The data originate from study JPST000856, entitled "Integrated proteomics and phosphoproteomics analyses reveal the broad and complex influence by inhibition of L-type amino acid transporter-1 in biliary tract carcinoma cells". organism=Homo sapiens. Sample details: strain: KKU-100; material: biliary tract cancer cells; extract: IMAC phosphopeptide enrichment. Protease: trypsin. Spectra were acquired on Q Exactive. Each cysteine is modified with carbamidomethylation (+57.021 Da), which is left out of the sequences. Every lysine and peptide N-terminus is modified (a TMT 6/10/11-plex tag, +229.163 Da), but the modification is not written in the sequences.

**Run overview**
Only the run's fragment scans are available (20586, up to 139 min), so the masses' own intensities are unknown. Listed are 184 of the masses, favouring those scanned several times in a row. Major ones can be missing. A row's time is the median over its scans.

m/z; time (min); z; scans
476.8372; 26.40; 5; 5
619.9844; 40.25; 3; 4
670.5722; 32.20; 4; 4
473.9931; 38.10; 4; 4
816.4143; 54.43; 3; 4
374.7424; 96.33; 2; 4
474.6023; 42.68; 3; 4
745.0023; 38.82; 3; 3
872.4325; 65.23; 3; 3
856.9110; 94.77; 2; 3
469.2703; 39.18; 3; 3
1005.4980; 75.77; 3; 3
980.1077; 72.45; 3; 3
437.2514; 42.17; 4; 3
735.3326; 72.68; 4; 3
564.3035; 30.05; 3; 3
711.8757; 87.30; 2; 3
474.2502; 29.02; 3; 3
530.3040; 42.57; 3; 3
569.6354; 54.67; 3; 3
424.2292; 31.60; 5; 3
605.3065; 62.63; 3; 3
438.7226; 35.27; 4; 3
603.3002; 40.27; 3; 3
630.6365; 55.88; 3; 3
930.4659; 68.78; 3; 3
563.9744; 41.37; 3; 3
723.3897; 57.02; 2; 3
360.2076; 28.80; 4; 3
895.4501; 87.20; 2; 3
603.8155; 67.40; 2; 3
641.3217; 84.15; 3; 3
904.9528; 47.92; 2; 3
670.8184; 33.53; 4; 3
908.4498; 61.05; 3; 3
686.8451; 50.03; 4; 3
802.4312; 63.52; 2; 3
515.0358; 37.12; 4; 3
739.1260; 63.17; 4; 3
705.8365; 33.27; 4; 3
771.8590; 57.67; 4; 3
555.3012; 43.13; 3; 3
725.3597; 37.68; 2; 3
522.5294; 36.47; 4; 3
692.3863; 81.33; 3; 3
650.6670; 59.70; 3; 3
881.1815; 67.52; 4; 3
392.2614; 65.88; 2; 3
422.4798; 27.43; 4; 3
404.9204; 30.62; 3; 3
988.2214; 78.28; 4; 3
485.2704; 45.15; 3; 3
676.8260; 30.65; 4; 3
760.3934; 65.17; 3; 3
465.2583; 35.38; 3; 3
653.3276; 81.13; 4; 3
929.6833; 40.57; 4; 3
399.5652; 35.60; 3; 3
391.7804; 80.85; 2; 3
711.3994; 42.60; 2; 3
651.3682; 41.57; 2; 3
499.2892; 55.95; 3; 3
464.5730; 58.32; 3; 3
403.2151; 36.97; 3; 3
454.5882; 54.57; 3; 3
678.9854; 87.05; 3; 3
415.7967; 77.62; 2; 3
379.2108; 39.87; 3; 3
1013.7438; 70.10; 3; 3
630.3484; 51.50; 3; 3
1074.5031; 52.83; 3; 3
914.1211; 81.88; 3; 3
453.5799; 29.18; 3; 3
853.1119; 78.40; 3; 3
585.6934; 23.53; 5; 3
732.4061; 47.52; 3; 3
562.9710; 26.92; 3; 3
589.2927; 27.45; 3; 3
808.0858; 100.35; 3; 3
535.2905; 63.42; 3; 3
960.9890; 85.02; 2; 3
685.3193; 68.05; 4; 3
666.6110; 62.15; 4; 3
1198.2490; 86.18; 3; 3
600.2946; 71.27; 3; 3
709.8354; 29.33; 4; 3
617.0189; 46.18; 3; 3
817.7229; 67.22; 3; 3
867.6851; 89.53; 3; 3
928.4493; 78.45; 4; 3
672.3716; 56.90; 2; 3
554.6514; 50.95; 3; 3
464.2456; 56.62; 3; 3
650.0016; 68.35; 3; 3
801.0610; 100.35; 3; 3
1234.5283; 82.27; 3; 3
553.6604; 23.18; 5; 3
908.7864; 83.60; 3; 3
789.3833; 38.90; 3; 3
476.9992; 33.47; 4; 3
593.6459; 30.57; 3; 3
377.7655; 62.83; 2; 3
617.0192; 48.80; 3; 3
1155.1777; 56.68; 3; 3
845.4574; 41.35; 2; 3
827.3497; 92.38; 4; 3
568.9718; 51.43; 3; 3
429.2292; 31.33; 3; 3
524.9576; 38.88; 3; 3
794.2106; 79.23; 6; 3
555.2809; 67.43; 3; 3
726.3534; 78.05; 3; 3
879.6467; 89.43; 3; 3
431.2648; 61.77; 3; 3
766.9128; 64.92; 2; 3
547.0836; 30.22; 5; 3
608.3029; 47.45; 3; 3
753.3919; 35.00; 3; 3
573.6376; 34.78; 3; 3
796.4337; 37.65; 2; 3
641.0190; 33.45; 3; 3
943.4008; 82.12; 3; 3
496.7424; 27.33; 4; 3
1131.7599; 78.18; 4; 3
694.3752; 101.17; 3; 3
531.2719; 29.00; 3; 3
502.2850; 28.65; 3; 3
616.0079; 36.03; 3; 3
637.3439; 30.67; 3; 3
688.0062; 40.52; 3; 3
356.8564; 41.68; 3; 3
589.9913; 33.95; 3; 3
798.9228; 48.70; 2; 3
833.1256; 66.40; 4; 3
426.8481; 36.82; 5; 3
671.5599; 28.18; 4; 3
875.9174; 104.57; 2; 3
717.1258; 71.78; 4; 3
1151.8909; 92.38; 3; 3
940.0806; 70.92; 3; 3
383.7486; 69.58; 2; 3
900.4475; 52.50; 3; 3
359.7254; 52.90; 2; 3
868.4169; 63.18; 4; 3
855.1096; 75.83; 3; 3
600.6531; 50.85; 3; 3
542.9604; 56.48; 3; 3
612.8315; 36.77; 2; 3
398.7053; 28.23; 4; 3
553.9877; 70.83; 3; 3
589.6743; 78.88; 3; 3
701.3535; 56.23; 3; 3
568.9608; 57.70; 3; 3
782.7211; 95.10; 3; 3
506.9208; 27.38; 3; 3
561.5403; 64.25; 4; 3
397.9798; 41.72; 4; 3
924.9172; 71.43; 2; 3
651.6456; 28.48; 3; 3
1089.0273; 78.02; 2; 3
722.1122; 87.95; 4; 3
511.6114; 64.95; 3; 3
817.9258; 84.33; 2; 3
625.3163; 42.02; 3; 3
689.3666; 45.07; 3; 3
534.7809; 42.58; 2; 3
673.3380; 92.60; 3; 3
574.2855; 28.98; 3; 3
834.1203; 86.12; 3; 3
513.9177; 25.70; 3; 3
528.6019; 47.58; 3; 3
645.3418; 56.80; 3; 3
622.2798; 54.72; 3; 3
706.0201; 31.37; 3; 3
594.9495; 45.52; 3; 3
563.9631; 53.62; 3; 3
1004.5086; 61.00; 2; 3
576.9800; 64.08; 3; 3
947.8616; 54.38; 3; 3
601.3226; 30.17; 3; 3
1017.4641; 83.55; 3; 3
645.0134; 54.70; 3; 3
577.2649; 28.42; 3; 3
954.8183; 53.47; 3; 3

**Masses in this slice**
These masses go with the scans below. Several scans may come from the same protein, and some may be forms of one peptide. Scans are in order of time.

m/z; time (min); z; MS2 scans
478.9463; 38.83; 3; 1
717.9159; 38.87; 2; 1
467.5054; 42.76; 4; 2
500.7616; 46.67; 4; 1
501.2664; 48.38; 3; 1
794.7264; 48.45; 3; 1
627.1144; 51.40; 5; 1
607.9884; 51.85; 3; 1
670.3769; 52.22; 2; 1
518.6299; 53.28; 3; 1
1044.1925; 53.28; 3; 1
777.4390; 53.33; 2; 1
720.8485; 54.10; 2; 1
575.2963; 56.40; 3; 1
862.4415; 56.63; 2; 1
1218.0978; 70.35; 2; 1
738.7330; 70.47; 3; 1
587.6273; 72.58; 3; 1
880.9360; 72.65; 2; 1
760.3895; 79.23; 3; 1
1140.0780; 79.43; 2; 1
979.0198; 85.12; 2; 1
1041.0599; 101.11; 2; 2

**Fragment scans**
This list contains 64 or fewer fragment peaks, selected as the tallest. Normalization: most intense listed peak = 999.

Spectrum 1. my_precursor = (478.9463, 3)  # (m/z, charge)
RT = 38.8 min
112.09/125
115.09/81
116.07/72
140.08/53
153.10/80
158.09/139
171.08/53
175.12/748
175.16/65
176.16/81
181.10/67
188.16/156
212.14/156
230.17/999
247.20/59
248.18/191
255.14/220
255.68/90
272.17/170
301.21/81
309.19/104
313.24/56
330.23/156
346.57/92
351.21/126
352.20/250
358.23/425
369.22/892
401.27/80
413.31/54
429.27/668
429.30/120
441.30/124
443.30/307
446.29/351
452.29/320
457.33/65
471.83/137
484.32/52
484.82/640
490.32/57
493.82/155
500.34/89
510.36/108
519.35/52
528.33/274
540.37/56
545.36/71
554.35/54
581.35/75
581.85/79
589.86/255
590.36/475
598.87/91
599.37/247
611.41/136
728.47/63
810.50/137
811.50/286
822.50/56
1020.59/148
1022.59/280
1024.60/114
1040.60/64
Possible sequences:
#1 QAVKT(+79.97)PPR	99%
Source protein: Isoform 2 of Bromodomain-containing protein 8 (BRD8, Q9H0E9-2) (or a close relative)
Fragment matches: 112.09 is imm R-NH3 | 158.09 is y1-NH3 | 175.12 is y1 | 230.17 is tag ion | 255.14 is y2-NH3 | 272.17 is y2 | 330.23 is a1 | 351.21 is y3-H2O | 352.20 is y3-NH3 | 358.23 is b1 | 369.22 is y3 | 401.27 is a2 | 429.27 is b2 | 443.30 is b4++ | 446.29 is precursor-H3PO4+++ | 457.33 is int. VK | 484.82 is b5-H3PO4++ | 490.32 is y7-H3PO4++ | 500.34 is a3 | 528.33 is b3

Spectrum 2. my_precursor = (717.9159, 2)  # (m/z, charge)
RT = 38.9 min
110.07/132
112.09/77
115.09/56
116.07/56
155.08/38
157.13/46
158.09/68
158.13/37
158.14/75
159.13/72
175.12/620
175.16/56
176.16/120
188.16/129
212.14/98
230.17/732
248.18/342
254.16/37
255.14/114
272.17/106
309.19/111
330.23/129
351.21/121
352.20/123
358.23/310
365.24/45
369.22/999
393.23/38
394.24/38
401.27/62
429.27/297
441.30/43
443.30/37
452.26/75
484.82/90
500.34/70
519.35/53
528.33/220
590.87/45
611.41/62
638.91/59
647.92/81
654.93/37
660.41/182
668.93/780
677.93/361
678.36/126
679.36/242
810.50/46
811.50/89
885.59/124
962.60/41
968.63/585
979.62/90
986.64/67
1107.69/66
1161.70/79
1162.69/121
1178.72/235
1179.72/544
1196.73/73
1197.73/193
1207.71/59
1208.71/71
Same neutral mass as scan 1, at another charge and at about the same time. Shared peaks include scan 1's b1, b2, b3, b4++, y1, y2 and y3.
Possible sequences:
#1 QAVKT(+79.97)PPR	99%
Source protein: Isoform 2 of Bromodomain-containing protein 8 (BRD8, Q9H0E9-2) (or a close relative)
Fragment matches: 112.09 is imm R-NH3 | 158.09 is y1-NH3 | 175.12 is y1 | 230.17 is tag ion | 254.16 is y2-H2O | 255.14 is y2-NH3 | 272.17 is y2 | 330.23 is a1 | 351.21 is y3-H2O | 352.20 is y3-NH3 | 358.23 is b1 | 369.22 is y3 | 401.27 is a2 | 429.27 is b2 | 443.30 is b4++ | 452.26 is y4-H3PO4 | 484.82 is b5-H3PO4++ | 500.34 is a3 | 528.33 is b3 | 668.93 is precursor-H3PO4++ | 885.59 is b4 | 968.63 is b5-H3PO4 | 979.62 is y7-H3PO4

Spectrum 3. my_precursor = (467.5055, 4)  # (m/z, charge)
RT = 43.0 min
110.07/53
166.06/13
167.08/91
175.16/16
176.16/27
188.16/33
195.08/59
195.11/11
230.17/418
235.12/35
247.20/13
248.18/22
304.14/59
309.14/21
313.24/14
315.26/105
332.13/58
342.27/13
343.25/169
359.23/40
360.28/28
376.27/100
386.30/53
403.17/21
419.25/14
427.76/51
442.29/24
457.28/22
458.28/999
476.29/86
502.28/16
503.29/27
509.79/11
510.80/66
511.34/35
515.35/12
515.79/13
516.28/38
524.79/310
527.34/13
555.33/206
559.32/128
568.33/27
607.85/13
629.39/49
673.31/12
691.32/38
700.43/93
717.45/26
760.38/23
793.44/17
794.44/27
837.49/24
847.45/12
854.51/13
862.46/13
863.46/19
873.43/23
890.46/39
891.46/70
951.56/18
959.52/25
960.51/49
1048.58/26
Possible sequences:
#1 LDPPPS(+79.97)PHANRK	99%
Source protein: Arf-GAP with GTPase, ANK repeat and PH domain-containing protein 1 (AGAP1, Q9UPQ3)
Fragment matches: 110.07 is imm H | 195.11 is int. PP | 230.17 is tag ion | 235.12 is int. PH | 315.26 is a1 | 343.25 is b1 | 359.23 is y4++ | 376.27 is y1 | 419.25 is y5-NH3++ | 427.76 is y5++ | 458.28 is b2 | 476.29 is y6++ | 510.80 is y7-H3PO4++ | 515.35 is y2-NH3 | 527.34 is a3 | 555.33 is b3 | 559.32 is y8-H3PO4++ | 607.85 is y9-H3PO4++ | 629.39 is y3-NH3 | 700.43 is y4-NH3 | 717.45 is y4 | 837.49 is y5-NH3 | 854.51 is y5 | 951.56 is y6

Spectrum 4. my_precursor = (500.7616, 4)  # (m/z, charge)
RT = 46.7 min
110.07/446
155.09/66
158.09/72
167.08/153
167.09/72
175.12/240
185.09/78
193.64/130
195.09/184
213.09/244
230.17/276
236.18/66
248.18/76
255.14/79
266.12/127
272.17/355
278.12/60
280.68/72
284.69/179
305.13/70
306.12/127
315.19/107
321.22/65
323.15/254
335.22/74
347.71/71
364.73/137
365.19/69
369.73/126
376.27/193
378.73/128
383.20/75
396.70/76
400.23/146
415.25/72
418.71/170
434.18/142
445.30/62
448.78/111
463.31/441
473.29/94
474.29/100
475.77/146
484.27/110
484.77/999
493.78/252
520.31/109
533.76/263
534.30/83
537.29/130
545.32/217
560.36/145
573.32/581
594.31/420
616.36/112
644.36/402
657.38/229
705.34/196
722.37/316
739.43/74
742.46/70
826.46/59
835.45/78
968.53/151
Possible sequences:
#1 RLS(+79.97)TSPDVIQGHQPR	85%
#2 RLST(+79.97)SPDVIQGHQPR	10%
Same sequence; the site is what is uncertain.
Source protein: Ubiquitin-conjugating enzyme E2 J1 (UBE2J1, Q9Y385)
Fragment matches (best match): 110.07 is imm H | 158.09 is y1-NH3 | 167.08 is int. SP-H2O | 167.09 is int. GH-CO | 175.12 is y1 | 185.09 is int. SP | 193.64 is b1++ | 195.09 is int. GH | 213.09 is int. PD | 230.17 is tag ion | 255.14 is y2-NH3 | 266.12 is int. HQ | 272.17 is y2 | 284.69 is b3-H3PO4++ | 323.15 is int. QGH | 335.22 is b4-H3PO4++ | 378.73 is b5-H3PO4++ | 383.20 is y3-NH3 | 400.23 is y3 | 418.71 is b5-H2O++ | 484.77 is b7-H3PO4++ | 533.76 is b7++ | 534.30 is b8-H3PO4++ | 537.29 is y4 | 594.31 is y5 | 705.34 is y6-NH3 | 722.37 is y6 | 835.45 is y7 | 968.53 is b7-H3PO4

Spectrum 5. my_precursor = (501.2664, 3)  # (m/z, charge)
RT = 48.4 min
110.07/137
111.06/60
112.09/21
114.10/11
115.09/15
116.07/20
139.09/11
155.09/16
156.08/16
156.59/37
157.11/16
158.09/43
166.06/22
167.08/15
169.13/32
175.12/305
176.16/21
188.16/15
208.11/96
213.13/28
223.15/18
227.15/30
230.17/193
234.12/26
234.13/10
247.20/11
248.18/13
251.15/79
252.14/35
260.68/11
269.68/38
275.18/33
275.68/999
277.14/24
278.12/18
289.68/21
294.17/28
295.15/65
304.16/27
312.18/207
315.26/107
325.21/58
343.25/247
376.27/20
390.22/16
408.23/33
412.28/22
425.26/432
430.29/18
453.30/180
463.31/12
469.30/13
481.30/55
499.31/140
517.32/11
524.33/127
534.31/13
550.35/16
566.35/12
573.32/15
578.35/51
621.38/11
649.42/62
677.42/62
Possible sequences:
#1 LVGMSEACLHR	85%
Source protein: Thyroid hormone receptor beta (THRB, P10828)
Fragment matches: 110.07 is imm H | 112.09 is imm R-NH3 | 156.59 is y2++ | 157.11 is y1-H2O | 158.09 is y1-NH3 | 175.12 is y1 | 213.13 is y3++ | 230.17 is tag ion | 294.17 is y2-H2O | 295.15 is y2-NH3 | 312.18 is y2 | 315.26 is a1 | 343.25 is b1 | 408.23 is y3-NH3 | 425.26 is y3

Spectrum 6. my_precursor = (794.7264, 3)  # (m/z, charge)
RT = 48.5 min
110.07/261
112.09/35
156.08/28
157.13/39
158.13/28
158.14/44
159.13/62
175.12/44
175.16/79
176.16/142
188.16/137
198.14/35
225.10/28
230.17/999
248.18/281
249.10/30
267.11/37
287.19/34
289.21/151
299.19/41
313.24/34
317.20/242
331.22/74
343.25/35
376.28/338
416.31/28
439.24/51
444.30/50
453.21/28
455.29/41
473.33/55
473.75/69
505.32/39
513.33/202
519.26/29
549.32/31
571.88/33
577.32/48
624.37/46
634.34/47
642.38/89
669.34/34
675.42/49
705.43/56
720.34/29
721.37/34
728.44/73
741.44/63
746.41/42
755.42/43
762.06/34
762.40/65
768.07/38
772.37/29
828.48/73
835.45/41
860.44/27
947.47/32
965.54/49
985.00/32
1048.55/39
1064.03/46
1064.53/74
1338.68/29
Possible sequences:
#1 SPYGSRS(+79.97)PFEHSVEHK	99%
Source protein: Chromodomain-helicase-DNA-binding protein 1 (CHD1, O14646)
Fragment matches: 110.07 is imm H | 112.09 is imm R-NH3 | 230.17 is tag ion | 289.21 is a1 | 317.20 is b1 | 376.28 is y1 | 439.24 is b6++ | 453.21 is int. EHSV | 473.75 is b7-H3PO4++ | 513.33 is y2 | 549.32 is a3 | 577.32 is b3 | 624.37 is y3-H2O | 634.34 is b4 | 642.38 is y3 | 721.37 is b5 | 741.44 is y4 | 762.06 is precursor-H3PO4+++ | 762.40 is precursor-H3PO4+++ isotope | 772.37 is b12-H3PO4++ | 828.48 is y5 | 860.44 is b6-NH3 | 965.54 is y6

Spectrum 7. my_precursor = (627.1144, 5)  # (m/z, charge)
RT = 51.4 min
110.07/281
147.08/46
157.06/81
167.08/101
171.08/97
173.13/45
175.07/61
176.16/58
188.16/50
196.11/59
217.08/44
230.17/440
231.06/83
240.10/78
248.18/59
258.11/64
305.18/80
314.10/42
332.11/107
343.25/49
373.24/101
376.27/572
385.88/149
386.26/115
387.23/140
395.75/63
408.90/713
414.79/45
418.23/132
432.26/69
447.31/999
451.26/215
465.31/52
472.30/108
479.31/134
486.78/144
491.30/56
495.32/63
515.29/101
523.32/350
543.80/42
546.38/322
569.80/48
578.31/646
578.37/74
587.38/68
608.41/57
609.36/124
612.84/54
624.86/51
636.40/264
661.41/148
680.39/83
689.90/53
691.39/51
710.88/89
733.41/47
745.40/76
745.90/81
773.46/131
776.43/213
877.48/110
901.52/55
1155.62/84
Possible sequences:
#1 GVHIHQAGGS(+79.97)PPASSTSSSSLTN(+0.98)DVAK	90%
Source protein: Regulatory-associated protein of mTOR (RPTOR, Q8N122)
Fragment matches: 110.07 is imm H | 147.08 is int. SS-CO | 157.06 is int. SS-H2O | 175.07 is int. SS | 217.08 is int. TN(+0.98) | 230.17 is tag ion | 231.06 is int. N(+0.98)D | 314.10 is int. TN(+0.98)D-H2O | 332.11 is int. TN(+0.98)D | 376.27 is y1 | 386.26 is b2 | 387.23 is b5++ | 447.31 is y2 | 451.26 is b6++ | 486.78 is b7++ | 495.32 is a3 | 515.29 is b8++ | 523.32 is b3 | 543.80 is b9++ | 546.38 is y3 | 578.31 is b10-H3PO4++ | 608.41 is a4 | 636.40 is b4 | 661.41 is y4 | 710.88 is b13-H3PO4++ | 773.46 is b5 | 776.43 is y5 | 877.48 is y6 | 901.52 is b6 | 1155.62 is b10-H3PO4

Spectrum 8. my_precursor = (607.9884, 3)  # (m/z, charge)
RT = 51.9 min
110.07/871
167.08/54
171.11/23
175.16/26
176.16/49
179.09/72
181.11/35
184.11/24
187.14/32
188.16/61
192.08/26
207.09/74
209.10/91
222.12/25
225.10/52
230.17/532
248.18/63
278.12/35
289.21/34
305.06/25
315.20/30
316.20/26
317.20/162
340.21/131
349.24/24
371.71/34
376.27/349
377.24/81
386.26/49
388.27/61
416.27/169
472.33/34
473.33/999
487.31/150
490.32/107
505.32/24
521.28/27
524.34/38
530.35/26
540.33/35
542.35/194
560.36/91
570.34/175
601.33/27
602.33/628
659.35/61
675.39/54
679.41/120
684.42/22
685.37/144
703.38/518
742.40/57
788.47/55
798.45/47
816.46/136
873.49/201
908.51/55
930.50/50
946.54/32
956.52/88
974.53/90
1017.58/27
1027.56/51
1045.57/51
Possible sequences: unassigned

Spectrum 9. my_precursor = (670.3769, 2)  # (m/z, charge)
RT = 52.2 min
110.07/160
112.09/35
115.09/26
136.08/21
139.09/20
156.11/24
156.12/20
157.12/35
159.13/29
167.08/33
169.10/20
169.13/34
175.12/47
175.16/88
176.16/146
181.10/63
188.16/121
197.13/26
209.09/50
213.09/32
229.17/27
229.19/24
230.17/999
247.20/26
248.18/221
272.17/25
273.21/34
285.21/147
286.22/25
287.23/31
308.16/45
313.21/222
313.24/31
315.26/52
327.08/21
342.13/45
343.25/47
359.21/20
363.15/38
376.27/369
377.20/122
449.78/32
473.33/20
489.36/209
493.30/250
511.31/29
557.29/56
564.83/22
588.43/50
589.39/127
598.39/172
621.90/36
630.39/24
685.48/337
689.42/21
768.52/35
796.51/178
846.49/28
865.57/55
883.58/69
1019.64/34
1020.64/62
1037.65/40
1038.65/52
Possible sequences:
#1 M(+15.99)PT(+79.97)PVIK	99%
Source protein: Fumarate hydratase, mitochondrial (FH, P07954)
Fragment matches: 230.17 is tag ion | 376.27 is y1 | 377.20 is b1 | 489.36 is y2 | 557.29 is b3-H3PO4 | 588.43 is y3 | 685.48 is y4 | 768.52 is y5-H3PO4 | 865.57 is y6-H3PO4

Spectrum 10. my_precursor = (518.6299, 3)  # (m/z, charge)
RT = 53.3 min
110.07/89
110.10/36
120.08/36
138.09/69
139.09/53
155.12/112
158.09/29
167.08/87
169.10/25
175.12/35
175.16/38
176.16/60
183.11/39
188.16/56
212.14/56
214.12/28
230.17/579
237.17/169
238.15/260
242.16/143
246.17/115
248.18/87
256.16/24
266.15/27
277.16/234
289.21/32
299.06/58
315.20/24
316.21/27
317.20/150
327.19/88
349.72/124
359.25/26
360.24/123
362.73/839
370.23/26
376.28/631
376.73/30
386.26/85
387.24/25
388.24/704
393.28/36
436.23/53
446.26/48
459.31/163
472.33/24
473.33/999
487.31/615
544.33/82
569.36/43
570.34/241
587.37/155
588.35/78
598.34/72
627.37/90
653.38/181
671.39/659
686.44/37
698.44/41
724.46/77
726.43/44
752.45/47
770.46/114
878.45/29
Possible sequences:
#1 SAVTT(+79.97)VVNPK	60%
#2 SAVT(+79.97)TVVNPK	40%
Same sequence; the site is what is uncertain.
Source protein: Integrin beta-1 (ITGB1, P05556)
Fragment matches (best match): 214.12 is int. VN | 230.17 is tag ion | 237.17 is y2++ | 289.21 is a1 | 317.20 is b1 | 359.25 is y1-NH3 | 360.24 is a2 | 370.23 is b2-H2O | 376.28 is y1 | 388.24 is b2 | 459.31 is a3 | 473.33 is y2 | 487.31 is b3 | 569.36 is y3-H2O | 570.34 is b4-H2O | 587.37 is y3 | 588.35 is b4 | 671.39 is b5-H3PO4 | 686.44 is y4 | 770.46 is b6-H3PO4

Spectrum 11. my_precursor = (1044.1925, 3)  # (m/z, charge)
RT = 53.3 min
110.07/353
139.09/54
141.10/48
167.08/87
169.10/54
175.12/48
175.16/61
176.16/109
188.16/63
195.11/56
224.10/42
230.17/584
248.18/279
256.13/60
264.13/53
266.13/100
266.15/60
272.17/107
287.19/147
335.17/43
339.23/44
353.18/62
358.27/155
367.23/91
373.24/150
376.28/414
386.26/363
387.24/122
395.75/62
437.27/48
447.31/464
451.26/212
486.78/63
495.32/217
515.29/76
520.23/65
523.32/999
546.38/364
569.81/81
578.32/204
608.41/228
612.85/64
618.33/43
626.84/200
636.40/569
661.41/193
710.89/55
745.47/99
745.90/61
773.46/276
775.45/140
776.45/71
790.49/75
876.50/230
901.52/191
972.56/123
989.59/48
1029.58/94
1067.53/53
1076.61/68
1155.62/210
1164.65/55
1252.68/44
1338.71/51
Relative to scan 7, this peptide measures about 0.98 Da lighter. Recurring here: scan 7's b6, b6++, b7++, b8++, y1, y2, y3 and y4. Moved by the same mass: that scan's y5 to 775.45, y6 to 876.50.
Possible sequences:
#1 GVHIHQAGGS(+79.97)PPASSTSSSSLTNDVAK	99%
Source protein: Regulatory-associated protein of mTOR (RPTOR, Q8N122)
Fragment matches: 110.07 is imm H | 141.10 is int. PA-CO | 169.10 is int. PA | 195.11 is int. PP | 230.17 is tag ion | 256.13 is int. PAS | 266.13 is int. HQ | 266.15 is int. PPA | 287.19 is b1 | 353.18 is int. PPAS | 358.27 is a2 | 376.28 is y1 | 386.26 is b2 | 387.24 is b5++ | 447.31 is y2 | 451.26 is b6++ | 486.78 is b7++ | 495.32 is a3 | 515.29 is b8++ | 523.32 is b3 | 546.38 is y3 | 578.32 is b10-H3PO4++ | 608.41 is a4 | 626.84 is b11-H3PO4++ | 636.40 is b4 | 661.41 is y4 | 710.89 is b13-H3PO4++ | 745.47 is a5 | 773.46 is b5 | 775.45 is y5 | 876.50 is y6 | 901.52 is b6 | 972.56 is b7 | 989.59 is y7 | 1029.58 is b8 | 1076.61 is y8 | 1155.62 is b10-H3PO4 | 1252.68 is b11-H3PO4

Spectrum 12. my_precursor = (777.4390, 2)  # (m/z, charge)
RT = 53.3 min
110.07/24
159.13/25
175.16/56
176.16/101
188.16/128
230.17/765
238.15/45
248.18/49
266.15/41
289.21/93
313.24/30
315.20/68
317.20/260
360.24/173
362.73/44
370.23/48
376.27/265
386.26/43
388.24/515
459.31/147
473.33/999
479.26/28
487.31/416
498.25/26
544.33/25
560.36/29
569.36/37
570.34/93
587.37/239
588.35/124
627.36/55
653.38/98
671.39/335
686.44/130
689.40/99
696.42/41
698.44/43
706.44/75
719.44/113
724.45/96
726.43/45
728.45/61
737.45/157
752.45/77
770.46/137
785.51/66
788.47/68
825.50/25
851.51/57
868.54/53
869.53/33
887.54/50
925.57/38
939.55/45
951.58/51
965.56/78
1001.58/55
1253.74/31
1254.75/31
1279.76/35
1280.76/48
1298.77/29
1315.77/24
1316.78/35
Possible sequences:
#1 SAVTT(+79.97)VVNPK	95%
Source protein: Integrin beta-1 (ITGB1, P05556)
Fragment matches: 230.17 is tag ion | 289.21 is a1 | 317.20 is b1 | 360.24 is a2 | 370.23 is b2-H2O | 376.27 is y1 | 388.24 is b2 | 459.31 is a3 | 473.33 is y2 | 487.31 is b3 | 560.36 is a4 | 569.36 is y3-H2O | 570.34 is b4-H2O | 587.37 is y3 | 588.35 is b4 | 671.39 is b5-H3PO4 | 686.44 is y4 | 728.45 is precursor-H3PO4++ | 770.46 is b6-H3PO4 | 785.51 is y5 | 868.54 is y6-H3PO4 | 869.53 is b7-H3PO4

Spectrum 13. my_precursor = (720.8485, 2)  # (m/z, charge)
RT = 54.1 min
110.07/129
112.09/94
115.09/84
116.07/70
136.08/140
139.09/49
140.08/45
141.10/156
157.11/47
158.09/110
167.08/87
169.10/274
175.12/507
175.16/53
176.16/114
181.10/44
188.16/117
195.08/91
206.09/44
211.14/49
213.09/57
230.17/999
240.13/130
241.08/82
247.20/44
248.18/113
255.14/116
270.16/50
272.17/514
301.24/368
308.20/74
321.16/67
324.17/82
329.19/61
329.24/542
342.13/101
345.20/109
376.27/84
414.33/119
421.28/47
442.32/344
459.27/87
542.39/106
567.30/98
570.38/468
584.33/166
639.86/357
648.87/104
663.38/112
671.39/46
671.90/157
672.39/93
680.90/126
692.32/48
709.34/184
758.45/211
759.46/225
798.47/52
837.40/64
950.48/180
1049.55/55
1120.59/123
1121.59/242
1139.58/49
Possible sequences:
#1 VIQPMGM(+15.99)S(+79.97)PR	85%
#2 VIQPM(+15.99)GMS(+79.97)PR	10%
Same sequence; the site is what is uncertain.
Source protein: Chaperone Ric-8A (RIC8A, Q9NPQ8)
Fragment matches (best match): 112.09 is imm R-NH3 | 157.11 is y1-H2O | 158.09 is y1-NH3 | 175.12 is y1 | 230.17 is tag ion | 255.14 is y2-NH3 | 272.17 is y2 | 301.24 is a1 | 329.24 is b1 | 414.33 is a2 | 442.32 is b2 | 542.39 is a3 | 570.38 is b3 | 798.47 is b5

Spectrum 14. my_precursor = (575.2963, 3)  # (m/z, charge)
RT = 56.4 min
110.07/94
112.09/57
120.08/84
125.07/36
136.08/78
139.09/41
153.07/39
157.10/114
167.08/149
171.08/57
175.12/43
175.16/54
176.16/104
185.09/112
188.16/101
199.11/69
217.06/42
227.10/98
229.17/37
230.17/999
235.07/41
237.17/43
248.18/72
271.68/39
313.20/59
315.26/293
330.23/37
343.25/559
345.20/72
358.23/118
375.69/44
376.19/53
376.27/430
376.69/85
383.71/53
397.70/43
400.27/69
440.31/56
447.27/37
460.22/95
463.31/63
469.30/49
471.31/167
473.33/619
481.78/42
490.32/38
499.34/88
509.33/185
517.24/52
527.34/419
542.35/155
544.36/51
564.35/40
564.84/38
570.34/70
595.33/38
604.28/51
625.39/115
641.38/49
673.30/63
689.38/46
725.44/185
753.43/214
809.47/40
Possible sequences:
#1 LPSPEPSM(+15.99)S(+79.97)PK	99%
Source protein: Centriolar coiled-coil protein of 110 kDa (CCP110, O43303)
Fragment matches: 157.10 is int. PS-CO | 167.08 is int. PS-H2O | 185.09 is int. PS | 199.11 is int. PE-CO | 217.06 is int. SM(+15.99)-H2O | 227.10 is int. PE | 230.17 is tag ion | 235.07 is int. SM(+15.99) | 237.17 is y2++ | 271.68 is y3-H3PO4++ | 315.26 is a1 | 343.25 is b1 | 345.20 is y4-H3PO4++ | 376.27 is y1 | 440.31 is b2 | 473.33 is y2 | 499.34 is a3 | 509.33 is b3-H2O | 527.34 is b3 | 542.35 is y3-H3PO4 | 689.38 is y4-H3PO4 | 725.44 is a5 | 753.43 is b5

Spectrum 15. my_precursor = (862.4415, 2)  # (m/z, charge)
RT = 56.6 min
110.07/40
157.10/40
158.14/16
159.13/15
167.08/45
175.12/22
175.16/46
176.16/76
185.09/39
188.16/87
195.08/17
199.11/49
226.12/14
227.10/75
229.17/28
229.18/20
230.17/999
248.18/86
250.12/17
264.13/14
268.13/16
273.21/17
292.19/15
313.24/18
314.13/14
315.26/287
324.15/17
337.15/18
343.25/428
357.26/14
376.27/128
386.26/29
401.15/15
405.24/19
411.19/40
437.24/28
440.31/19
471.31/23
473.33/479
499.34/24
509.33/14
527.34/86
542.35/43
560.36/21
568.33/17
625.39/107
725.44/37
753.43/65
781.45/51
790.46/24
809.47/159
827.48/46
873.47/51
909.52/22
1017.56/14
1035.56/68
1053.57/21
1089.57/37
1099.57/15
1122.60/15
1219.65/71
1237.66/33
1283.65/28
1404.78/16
Same neutral mass as scan 14, at another charge and at about the same time. A modification may sit on another residue here, which would move the fragments between the two sites. Recurring here: scan 14's b1, b2, b3, b5, y1 and y2.
Possible sequences:
#1 LPSPEPS(+79.97)M(+15.99)SPK	75%
#2 LPSPEPSM(+15.99)S(+79.97)PK	20%
Same sequence; the site is what is uncertain.
Source protein: Centriolar coiled-coil protein of 110 kDa (CCP110, O43303)
Fragment matches (best match): 230.17 is tag ion | 314.13 is int. SPE | 315.26 is a1 | 324.15 is int. PEP | 343.25 is b1 | 376.27 is y1 | 411.19 is int. PSPE | 437.24 is y6-H3PO4++ | 440.31 is b2 | 473.33 is y2 | 499.34 is a3 | 509.33 is b3-H2O | 527.34 is b3 | 542.35 is y3-H2O | 560.36 is y3 | 725.44 is a5 | 753.43 is b5 | 873.47 is y6-H3PO4 | 1099.57 is y8-H3PO4 | 1283.65 is y10-H3PO4

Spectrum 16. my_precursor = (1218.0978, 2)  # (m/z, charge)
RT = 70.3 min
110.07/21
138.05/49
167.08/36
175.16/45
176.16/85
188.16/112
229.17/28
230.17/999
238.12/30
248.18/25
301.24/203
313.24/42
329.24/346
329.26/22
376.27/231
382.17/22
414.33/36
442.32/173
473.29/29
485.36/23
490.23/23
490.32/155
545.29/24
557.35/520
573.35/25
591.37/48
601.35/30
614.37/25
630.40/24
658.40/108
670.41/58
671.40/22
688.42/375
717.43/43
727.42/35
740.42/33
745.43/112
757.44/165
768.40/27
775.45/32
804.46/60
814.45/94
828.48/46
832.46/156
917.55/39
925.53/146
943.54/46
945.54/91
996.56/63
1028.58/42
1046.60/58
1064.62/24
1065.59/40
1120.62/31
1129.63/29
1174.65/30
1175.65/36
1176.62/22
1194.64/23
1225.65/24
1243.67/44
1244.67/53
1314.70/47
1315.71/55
Possible sequences:
#1 VLDTSSLTQS(+79.97)APAS(+79.97)PTNK	98%
Source protein: Regulatory-associated protein of mTOR (RPTOR, Q8N122)
Fragment matches: 230.17 is tag ion | 301.24 is a1 | 329.24 is b1 | 376.27 is y1 | 414.33 is a2 | 442.32 is b2 | 473.29 is y2-NH3 | 490.32 is y2 | 557.35 is b3 | 573.35 is y3-H2O | 591.37 is y3 | 630.40 is a4 | 658.40 is b4 | 670.41 is y4-H2O | 688.42 is y4 | 717.43 is a5 | 727.42 is b5-H2O | 745.43 is b5 | 757.44 is y5-H3PO4 | 804.46 is a6 | 814.45 is b6-H2O | 828.48 is y6-H3PO4 | 832.46 is b6 | 917.55 is a7 | 925.53 is y7-H3PO4 | 945.54 is b7 | 996.56 is y8-H3PO4 | 1028.58 is b8-H2O | 1046.60 is b8 | 1174.65 is b9 | 1175.65 is b9 isotope | 1243.67 is b10-H3PO4 | 1244.67 is b10-H3PO4 isotope | 1314.70 is b11-H3PO4 | 1315.71 is b11-H3PO4 isotope

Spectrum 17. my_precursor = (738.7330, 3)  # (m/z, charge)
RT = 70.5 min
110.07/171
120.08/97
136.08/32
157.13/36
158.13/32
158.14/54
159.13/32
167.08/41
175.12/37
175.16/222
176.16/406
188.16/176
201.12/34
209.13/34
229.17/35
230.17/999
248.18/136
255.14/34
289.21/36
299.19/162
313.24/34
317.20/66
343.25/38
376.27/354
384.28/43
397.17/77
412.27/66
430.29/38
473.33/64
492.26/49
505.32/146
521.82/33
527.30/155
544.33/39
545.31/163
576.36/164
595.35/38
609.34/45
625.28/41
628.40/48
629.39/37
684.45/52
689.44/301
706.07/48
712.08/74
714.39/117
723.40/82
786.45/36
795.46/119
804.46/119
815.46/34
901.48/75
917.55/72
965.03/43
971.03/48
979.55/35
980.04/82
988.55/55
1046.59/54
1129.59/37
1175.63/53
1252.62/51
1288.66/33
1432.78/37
Possible sequences:
#1 S(+79.97)IDGKEELDLAEK	99%
Source protein: Isoform 2 of Bromodomain-containing protein 8 (BRD8, Q9H0E9-2) (or a close relative)
Fragment matches: 230.17 is tag ion | 376.27 is y1 | 397.17 is b1 | 412.27 is b2-H3PO4 | 505.32 is y2 | 527.30 is b3-H3PO4 | 544.33 is int. GKE | 576.36 is y3 | 625.28 is b3 | 689.44 is y4 | 706.07 is precursor-H3PO4+++ | 714.39 is b9-H3PO4++ | 786.45 is y5-H2O | 795.46 is y10++ | 804.46 is y5 | 917.55 is y6 | 1046.59 is y7 | 1175.63 is y8

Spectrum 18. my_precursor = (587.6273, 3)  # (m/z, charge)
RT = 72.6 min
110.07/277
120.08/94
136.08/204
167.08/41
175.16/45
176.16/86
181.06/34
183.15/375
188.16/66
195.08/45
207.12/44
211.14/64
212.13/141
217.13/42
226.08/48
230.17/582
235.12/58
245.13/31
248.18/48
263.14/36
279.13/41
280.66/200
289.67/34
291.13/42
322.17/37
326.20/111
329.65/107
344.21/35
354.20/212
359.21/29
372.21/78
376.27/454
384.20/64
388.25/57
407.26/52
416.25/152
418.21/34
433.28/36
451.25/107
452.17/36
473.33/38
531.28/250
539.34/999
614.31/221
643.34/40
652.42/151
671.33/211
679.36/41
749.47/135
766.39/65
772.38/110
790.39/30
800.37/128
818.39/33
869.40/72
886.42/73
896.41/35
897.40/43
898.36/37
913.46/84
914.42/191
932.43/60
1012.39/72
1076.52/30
Possible sequences:
#1 WDT(+79.97)GENPIYK	99%
Source protein: Integrin beta-1 (ITGB1, P05556)
Fragment matches: 136.08 is imm Y | 183.15 is int. PI-CO | 211.14 is int. PI | 230.17 is tag ion | 376.27 is y1 | 388.25 is a1 | 416.25 is b1 | 531.28 is b2 | 539.34 is y2 | 614.31 is b3-H3PO4 | 652.42 is y3 | 671.33 is b4-H3PO4 | 749.47 is y4 | 800.37 is b5-H3PO4 | 898.36 is b5 | 914.42 is b6-H3PO4 | 1012.39 is b6

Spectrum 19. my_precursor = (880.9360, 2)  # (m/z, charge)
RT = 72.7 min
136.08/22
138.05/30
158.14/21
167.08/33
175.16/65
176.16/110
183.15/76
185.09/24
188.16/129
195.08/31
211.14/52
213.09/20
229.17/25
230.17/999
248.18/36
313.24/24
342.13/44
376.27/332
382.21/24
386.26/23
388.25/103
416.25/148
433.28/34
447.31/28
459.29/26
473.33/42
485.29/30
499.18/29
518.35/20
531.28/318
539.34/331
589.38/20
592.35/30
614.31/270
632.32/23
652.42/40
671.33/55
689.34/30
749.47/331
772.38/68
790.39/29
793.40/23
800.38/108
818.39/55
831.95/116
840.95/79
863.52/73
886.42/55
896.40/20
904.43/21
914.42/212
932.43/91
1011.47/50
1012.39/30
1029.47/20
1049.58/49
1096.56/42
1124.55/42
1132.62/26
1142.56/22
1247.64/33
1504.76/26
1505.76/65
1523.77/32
The same neutral mass as scan 18, at another charge and at about the same time. Recurring here: that scan's b1, b2, b6, y1, y2, y3 and y4.
Possible sequences:
#1 WDT(+79.97)GENPIYK	99%
Source protein: Integrin beta-1 (ITGB1, P05556)
Fragment matches: 136.08 is imm Y | 183.15 is int. PI-CO | 211.14 is int. PI | 230.17 is tag ion | 376.27 is y1 | 388.25 is a1 | 416.25 is b1 | 531.28 is b2 | 539.34 is y2 | 614.31 is b3-H3PO4 | 652.42 is y3 | 671.33 is b4-H3PO4 | 749.47 is y4 | 800.38 is b5-H3PO4 | 831.95 is precursor-H3PO4++ | 863.52 is y5 | 914.42 is b6-H3PO4 | 1011.47 is b7-H3PO4 | 1012.39 is b6 | 1049.58 is y7 | 1124.55 is b8-H3PO4 | 1132.62 is y8-H3PO4 | 1247.64 is y9-H3PO4

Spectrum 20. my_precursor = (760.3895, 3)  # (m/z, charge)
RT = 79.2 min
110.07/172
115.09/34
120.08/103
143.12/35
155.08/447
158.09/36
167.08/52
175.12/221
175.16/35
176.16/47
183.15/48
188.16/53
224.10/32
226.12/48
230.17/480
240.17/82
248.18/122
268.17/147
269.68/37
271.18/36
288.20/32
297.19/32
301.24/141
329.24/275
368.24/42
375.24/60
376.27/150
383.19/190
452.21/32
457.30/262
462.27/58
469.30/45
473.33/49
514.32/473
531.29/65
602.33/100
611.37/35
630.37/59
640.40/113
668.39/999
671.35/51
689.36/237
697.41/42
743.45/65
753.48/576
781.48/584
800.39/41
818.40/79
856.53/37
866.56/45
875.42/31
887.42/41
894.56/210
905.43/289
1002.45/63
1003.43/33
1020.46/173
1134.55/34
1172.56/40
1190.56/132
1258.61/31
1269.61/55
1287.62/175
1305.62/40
Possible sequences:
#1 VQGPGILPGLDSESAS(+79.97)SSIR	90%
Source protein: Proton-activated chloride channel (PACC1, Q9H813)
Fragment matches: 155.08 is int. GP | 158.09 is y1-NH3 | 175.12 is y1 | 230.17 is tag ion | 268.17 is int. PGI | 271.18 is y2-NH3 | 288.20 is y2 | 301.24 is a1 | 329.24 is b1 | 375.24 is y3 | 383.19 is int. PGLD | 457.30 is b2 | 462.27 is y4 | 514.32 is b3 | 531.29 is y5-H3PO4 | 602.33 is y6-H3PO4 | 611.37 is b4 | 640.40 is a5 | 668.39 is b5 | 689.36 is y7-H3PO4 | 753.48 is a6 | 781.48 is b6 | 818.40 is y8-H3PO4 | 866.56 is a7 | 894.56 is b7 | 905.43 is y9-H3PO4 | 1020.46 is y10-H3PO4 | 1190.56 is y12-H3PO4 | 1287.62 is y13-H3PO4

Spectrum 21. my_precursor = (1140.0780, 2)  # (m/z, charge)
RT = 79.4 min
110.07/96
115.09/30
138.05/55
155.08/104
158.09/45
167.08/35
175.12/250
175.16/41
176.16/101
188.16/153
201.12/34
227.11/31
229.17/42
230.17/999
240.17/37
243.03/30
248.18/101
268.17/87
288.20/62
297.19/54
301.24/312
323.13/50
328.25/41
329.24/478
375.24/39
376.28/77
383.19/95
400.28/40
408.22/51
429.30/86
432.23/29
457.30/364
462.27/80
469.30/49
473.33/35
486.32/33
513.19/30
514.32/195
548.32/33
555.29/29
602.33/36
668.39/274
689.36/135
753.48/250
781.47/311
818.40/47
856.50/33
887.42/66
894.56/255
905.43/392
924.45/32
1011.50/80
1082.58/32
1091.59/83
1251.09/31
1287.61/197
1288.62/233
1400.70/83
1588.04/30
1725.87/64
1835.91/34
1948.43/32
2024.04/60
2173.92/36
Same neutral mass as scan 20, in a different charge state and at about the same time. The peaks in common include scan 20's b3, b5, b6, b7, y1, y2, y3 and y4.
Possible sequences:
#1 VQGPGILPGLDSESAS(+79.97)SSIR	80%
#2 VQGPGILPGLDSES(+79.97)ASSSIR	15%
Same sequence; the site is what is uncertain.
Source protein: Proton-activated chloride channel (PACC1, Q9H813)
Fragment matches (best match): 155.08 is int. GP | 158.09 is y1-NH3 | 175.12 is y1 | 201.12 is int. SI | 230.17 is tag ion | 268.17 is int. PGI | 288.20 is y2 | 301.24 is a1 | 329.24 is b1 | 375.24 is y3 | 383.19 is int. PGLD | 429.30 is a2 | 457.30 is b2 | 462.27 is y4 | 486.32 is a3 | 514.32 is b3 | 602.33 is y6-H3PO4 | 668.39 is b5 | 689.36 is y7-H3PO4 | 753.48 is a6 | 781.47 is b6 | 818.40 is y8-H3PO4 | 894.56 is b7 | 905.43 is y9-H3PO4 | 1287.61 is y13-H3PO4 | 1288.62 is y13-H3PO4 isotope | 1400.70 is y14-H3PO4

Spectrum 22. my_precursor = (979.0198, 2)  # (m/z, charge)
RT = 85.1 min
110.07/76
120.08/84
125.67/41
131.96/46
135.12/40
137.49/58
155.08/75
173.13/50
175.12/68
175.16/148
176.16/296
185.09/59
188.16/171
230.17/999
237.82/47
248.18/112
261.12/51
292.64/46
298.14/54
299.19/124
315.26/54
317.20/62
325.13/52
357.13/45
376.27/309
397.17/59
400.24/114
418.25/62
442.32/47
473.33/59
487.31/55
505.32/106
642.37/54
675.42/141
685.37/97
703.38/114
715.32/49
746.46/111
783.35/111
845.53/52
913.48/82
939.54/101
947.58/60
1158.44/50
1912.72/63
Possible sequences:
#1 S(+79.97)TLGDLDTVAGLEK	75%
#2 ST(+79.97)LGDLDTVAGLEK	15%
#3 STLGDLDT(+79.97)VAGLEK	10%
Same sequence; the site is what is uncertain.
Source protein: Myomegalin (PDE4DIP, Q5VU43)
Fragment matches (best match): 230.17 is tag ion | 376.27 is y1 | 397.17 is b1 | 400.24 is b2-H3PO4 | 487.31 is y2-H2O | 505.32 is y2 | 675.42 is y4 | 685.37 is b5-H3PO4 | 746.46 is y5 | 783.35 is b5 | 845.53 is y6 | 913.48 is b7-H3PO4

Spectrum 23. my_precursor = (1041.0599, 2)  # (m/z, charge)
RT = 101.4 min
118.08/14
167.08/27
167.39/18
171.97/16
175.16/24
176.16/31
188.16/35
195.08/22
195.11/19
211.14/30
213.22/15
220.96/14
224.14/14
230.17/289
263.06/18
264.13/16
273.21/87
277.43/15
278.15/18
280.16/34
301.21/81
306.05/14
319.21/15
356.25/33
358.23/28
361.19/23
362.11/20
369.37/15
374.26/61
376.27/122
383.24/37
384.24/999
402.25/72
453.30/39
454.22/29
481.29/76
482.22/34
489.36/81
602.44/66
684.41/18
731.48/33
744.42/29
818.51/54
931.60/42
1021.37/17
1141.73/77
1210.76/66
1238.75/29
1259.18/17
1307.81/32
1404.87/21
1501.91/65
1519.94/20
Possible sequences:
#1 AT(+79.97)PPPS(+79.97)PLLSELLK	99%
Source protein: Isoform 2 of Bromodomain-containing protein 8 (BRD8, Q9H0E9-2) (or a close relative)
Fragment matches: 195.11 is int. PP | 211.14 is int. PL | 230.17 is tag ion | 273.21 is a1 | 301.21 is b1 | 362.11 is int. PPS(+79.97) | 376.27 is y1 | 384.24 is b2-H3PO4 | 454.22 is a2 | 481.29 is b3-H3PO4 | 482.22 is b2 | 489.36 is y2 | 602.44 is y3 | 731.48 is y4 | 818.51 is y5 | 931.60 is y6 | 1141.73 is y8 | 1210.76 is y9-H3PO4 | 1307.81 is y10-H3PO4 | 1404.87 is y11-H3PO4 | 1501.91 is y12-H3PO4

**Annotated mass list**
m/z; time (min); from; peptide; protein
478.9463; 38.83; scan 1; QAVKT(+79.97)PPR; BRD8 (or a close relative)
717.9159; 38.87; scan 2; QAVKT(+79.97)PPR; BRD8 (or a close relative)
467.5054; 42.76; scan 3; LDPPPS(+79.97)PHANRK; AGAP1
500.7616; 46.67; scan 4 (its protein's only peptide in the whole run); RLS(+79.97)TSPDVIQGHQPR (site uncertain); UBE2J1 (rests on one peptide)
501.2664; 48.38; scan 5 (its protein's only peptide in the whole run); LVGMSEACLHR; THRB (rests on one peptide)
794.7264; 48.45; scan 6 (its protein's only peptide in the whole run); SPYGSRS(+79.97)PFEHSVEHK; CHD1 (rests on one peptide)
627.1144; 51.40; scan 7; GVHIHQAGGS(+79.97)PPASSTSSSSLTN(+0.98)DVAK; RPTOR
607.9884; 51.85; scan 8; unlabelled; -
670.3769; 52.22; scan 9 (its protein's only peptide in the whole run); M(+15.99)PT(+79.97)PVIK; FH (rests on one peptide)
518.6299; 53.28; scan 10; SAVTT(+79.97)VVNPK (site uncertain); ITGB1
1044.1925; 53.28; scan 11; GVHIHQAGGS(+79.97)PPASSTSSSSLTNDVAK; RPTOR
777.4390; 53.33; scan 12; SAVTT(+79.97)VVNPK; ITGB1
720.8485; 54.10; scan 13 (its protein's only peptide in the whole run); VIQPMGM(+15.99)S(+79.97)PR (site uncertain); RIC8A (rests on one peptide)
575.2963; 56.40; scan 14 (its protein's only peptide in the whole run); LPSPEPSM(+15.99)S(+79.97)PK; CCP110 (rests on one peptide)
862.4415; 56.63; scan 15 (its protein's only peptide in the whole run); LPSPEPS(+79.97)M(+15.99)SPK (site uncertain); CCP110 (rests on one peptide)
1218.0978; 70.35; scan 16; VLDTSSLTQS(+79.97)APAS(+79.97)PTNK; RPTOR
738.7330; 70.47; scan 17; S(+79.97)IDGKEELDLAEK; BRD8 (or a close relative)
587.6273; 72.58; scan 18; WDT(+79.97)GENPIYK; ITGB1
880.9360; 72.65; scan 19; WDT(+79.97)GENPIYK; ITGB1
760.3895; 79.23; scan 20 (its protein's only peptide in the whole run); VQGPGILPGLDSESAS(+79.97)SSIR; PACC1 (rests on one peptide)
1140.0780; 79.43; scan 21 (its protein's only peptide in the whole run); VQGPGILPGLDSESAS(+79.97)SSIR (site uncertain); PACC1 (rests on one peptide)
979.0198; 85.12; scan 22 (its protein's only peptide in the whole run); S(+79.97)TLGDLDTVAGLEK (site uncertain); PDE4DIP (rests on one peptide)
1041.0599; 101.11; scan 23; AT(+79.97)PPPS(+79.97)PLLSELLK; BRD8 (or a close relative)

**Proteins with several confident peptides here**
- Scans 1, 2, 17 and 23: 3 peptides of Isoform 2 of Bromodomain-containing protein 8 (BRD8, Q9H0E9-2). These scans cover residues 171-178, 263-276 and 460-472 of its 951 residues. Each could also come from a close relative.
- Scans 7, 11 and 16: 2 peptides of Regulatory-associated protein of mTOR (RPTOR, Q8N122). These scans cover residues 850-894 of its 1335 residues.
- Scans 10, 12, 18 and 19: 2 peptides of Integrin beta-1 (ITGB1, P05556). These scans cover residues 775-794 of its 798 residues.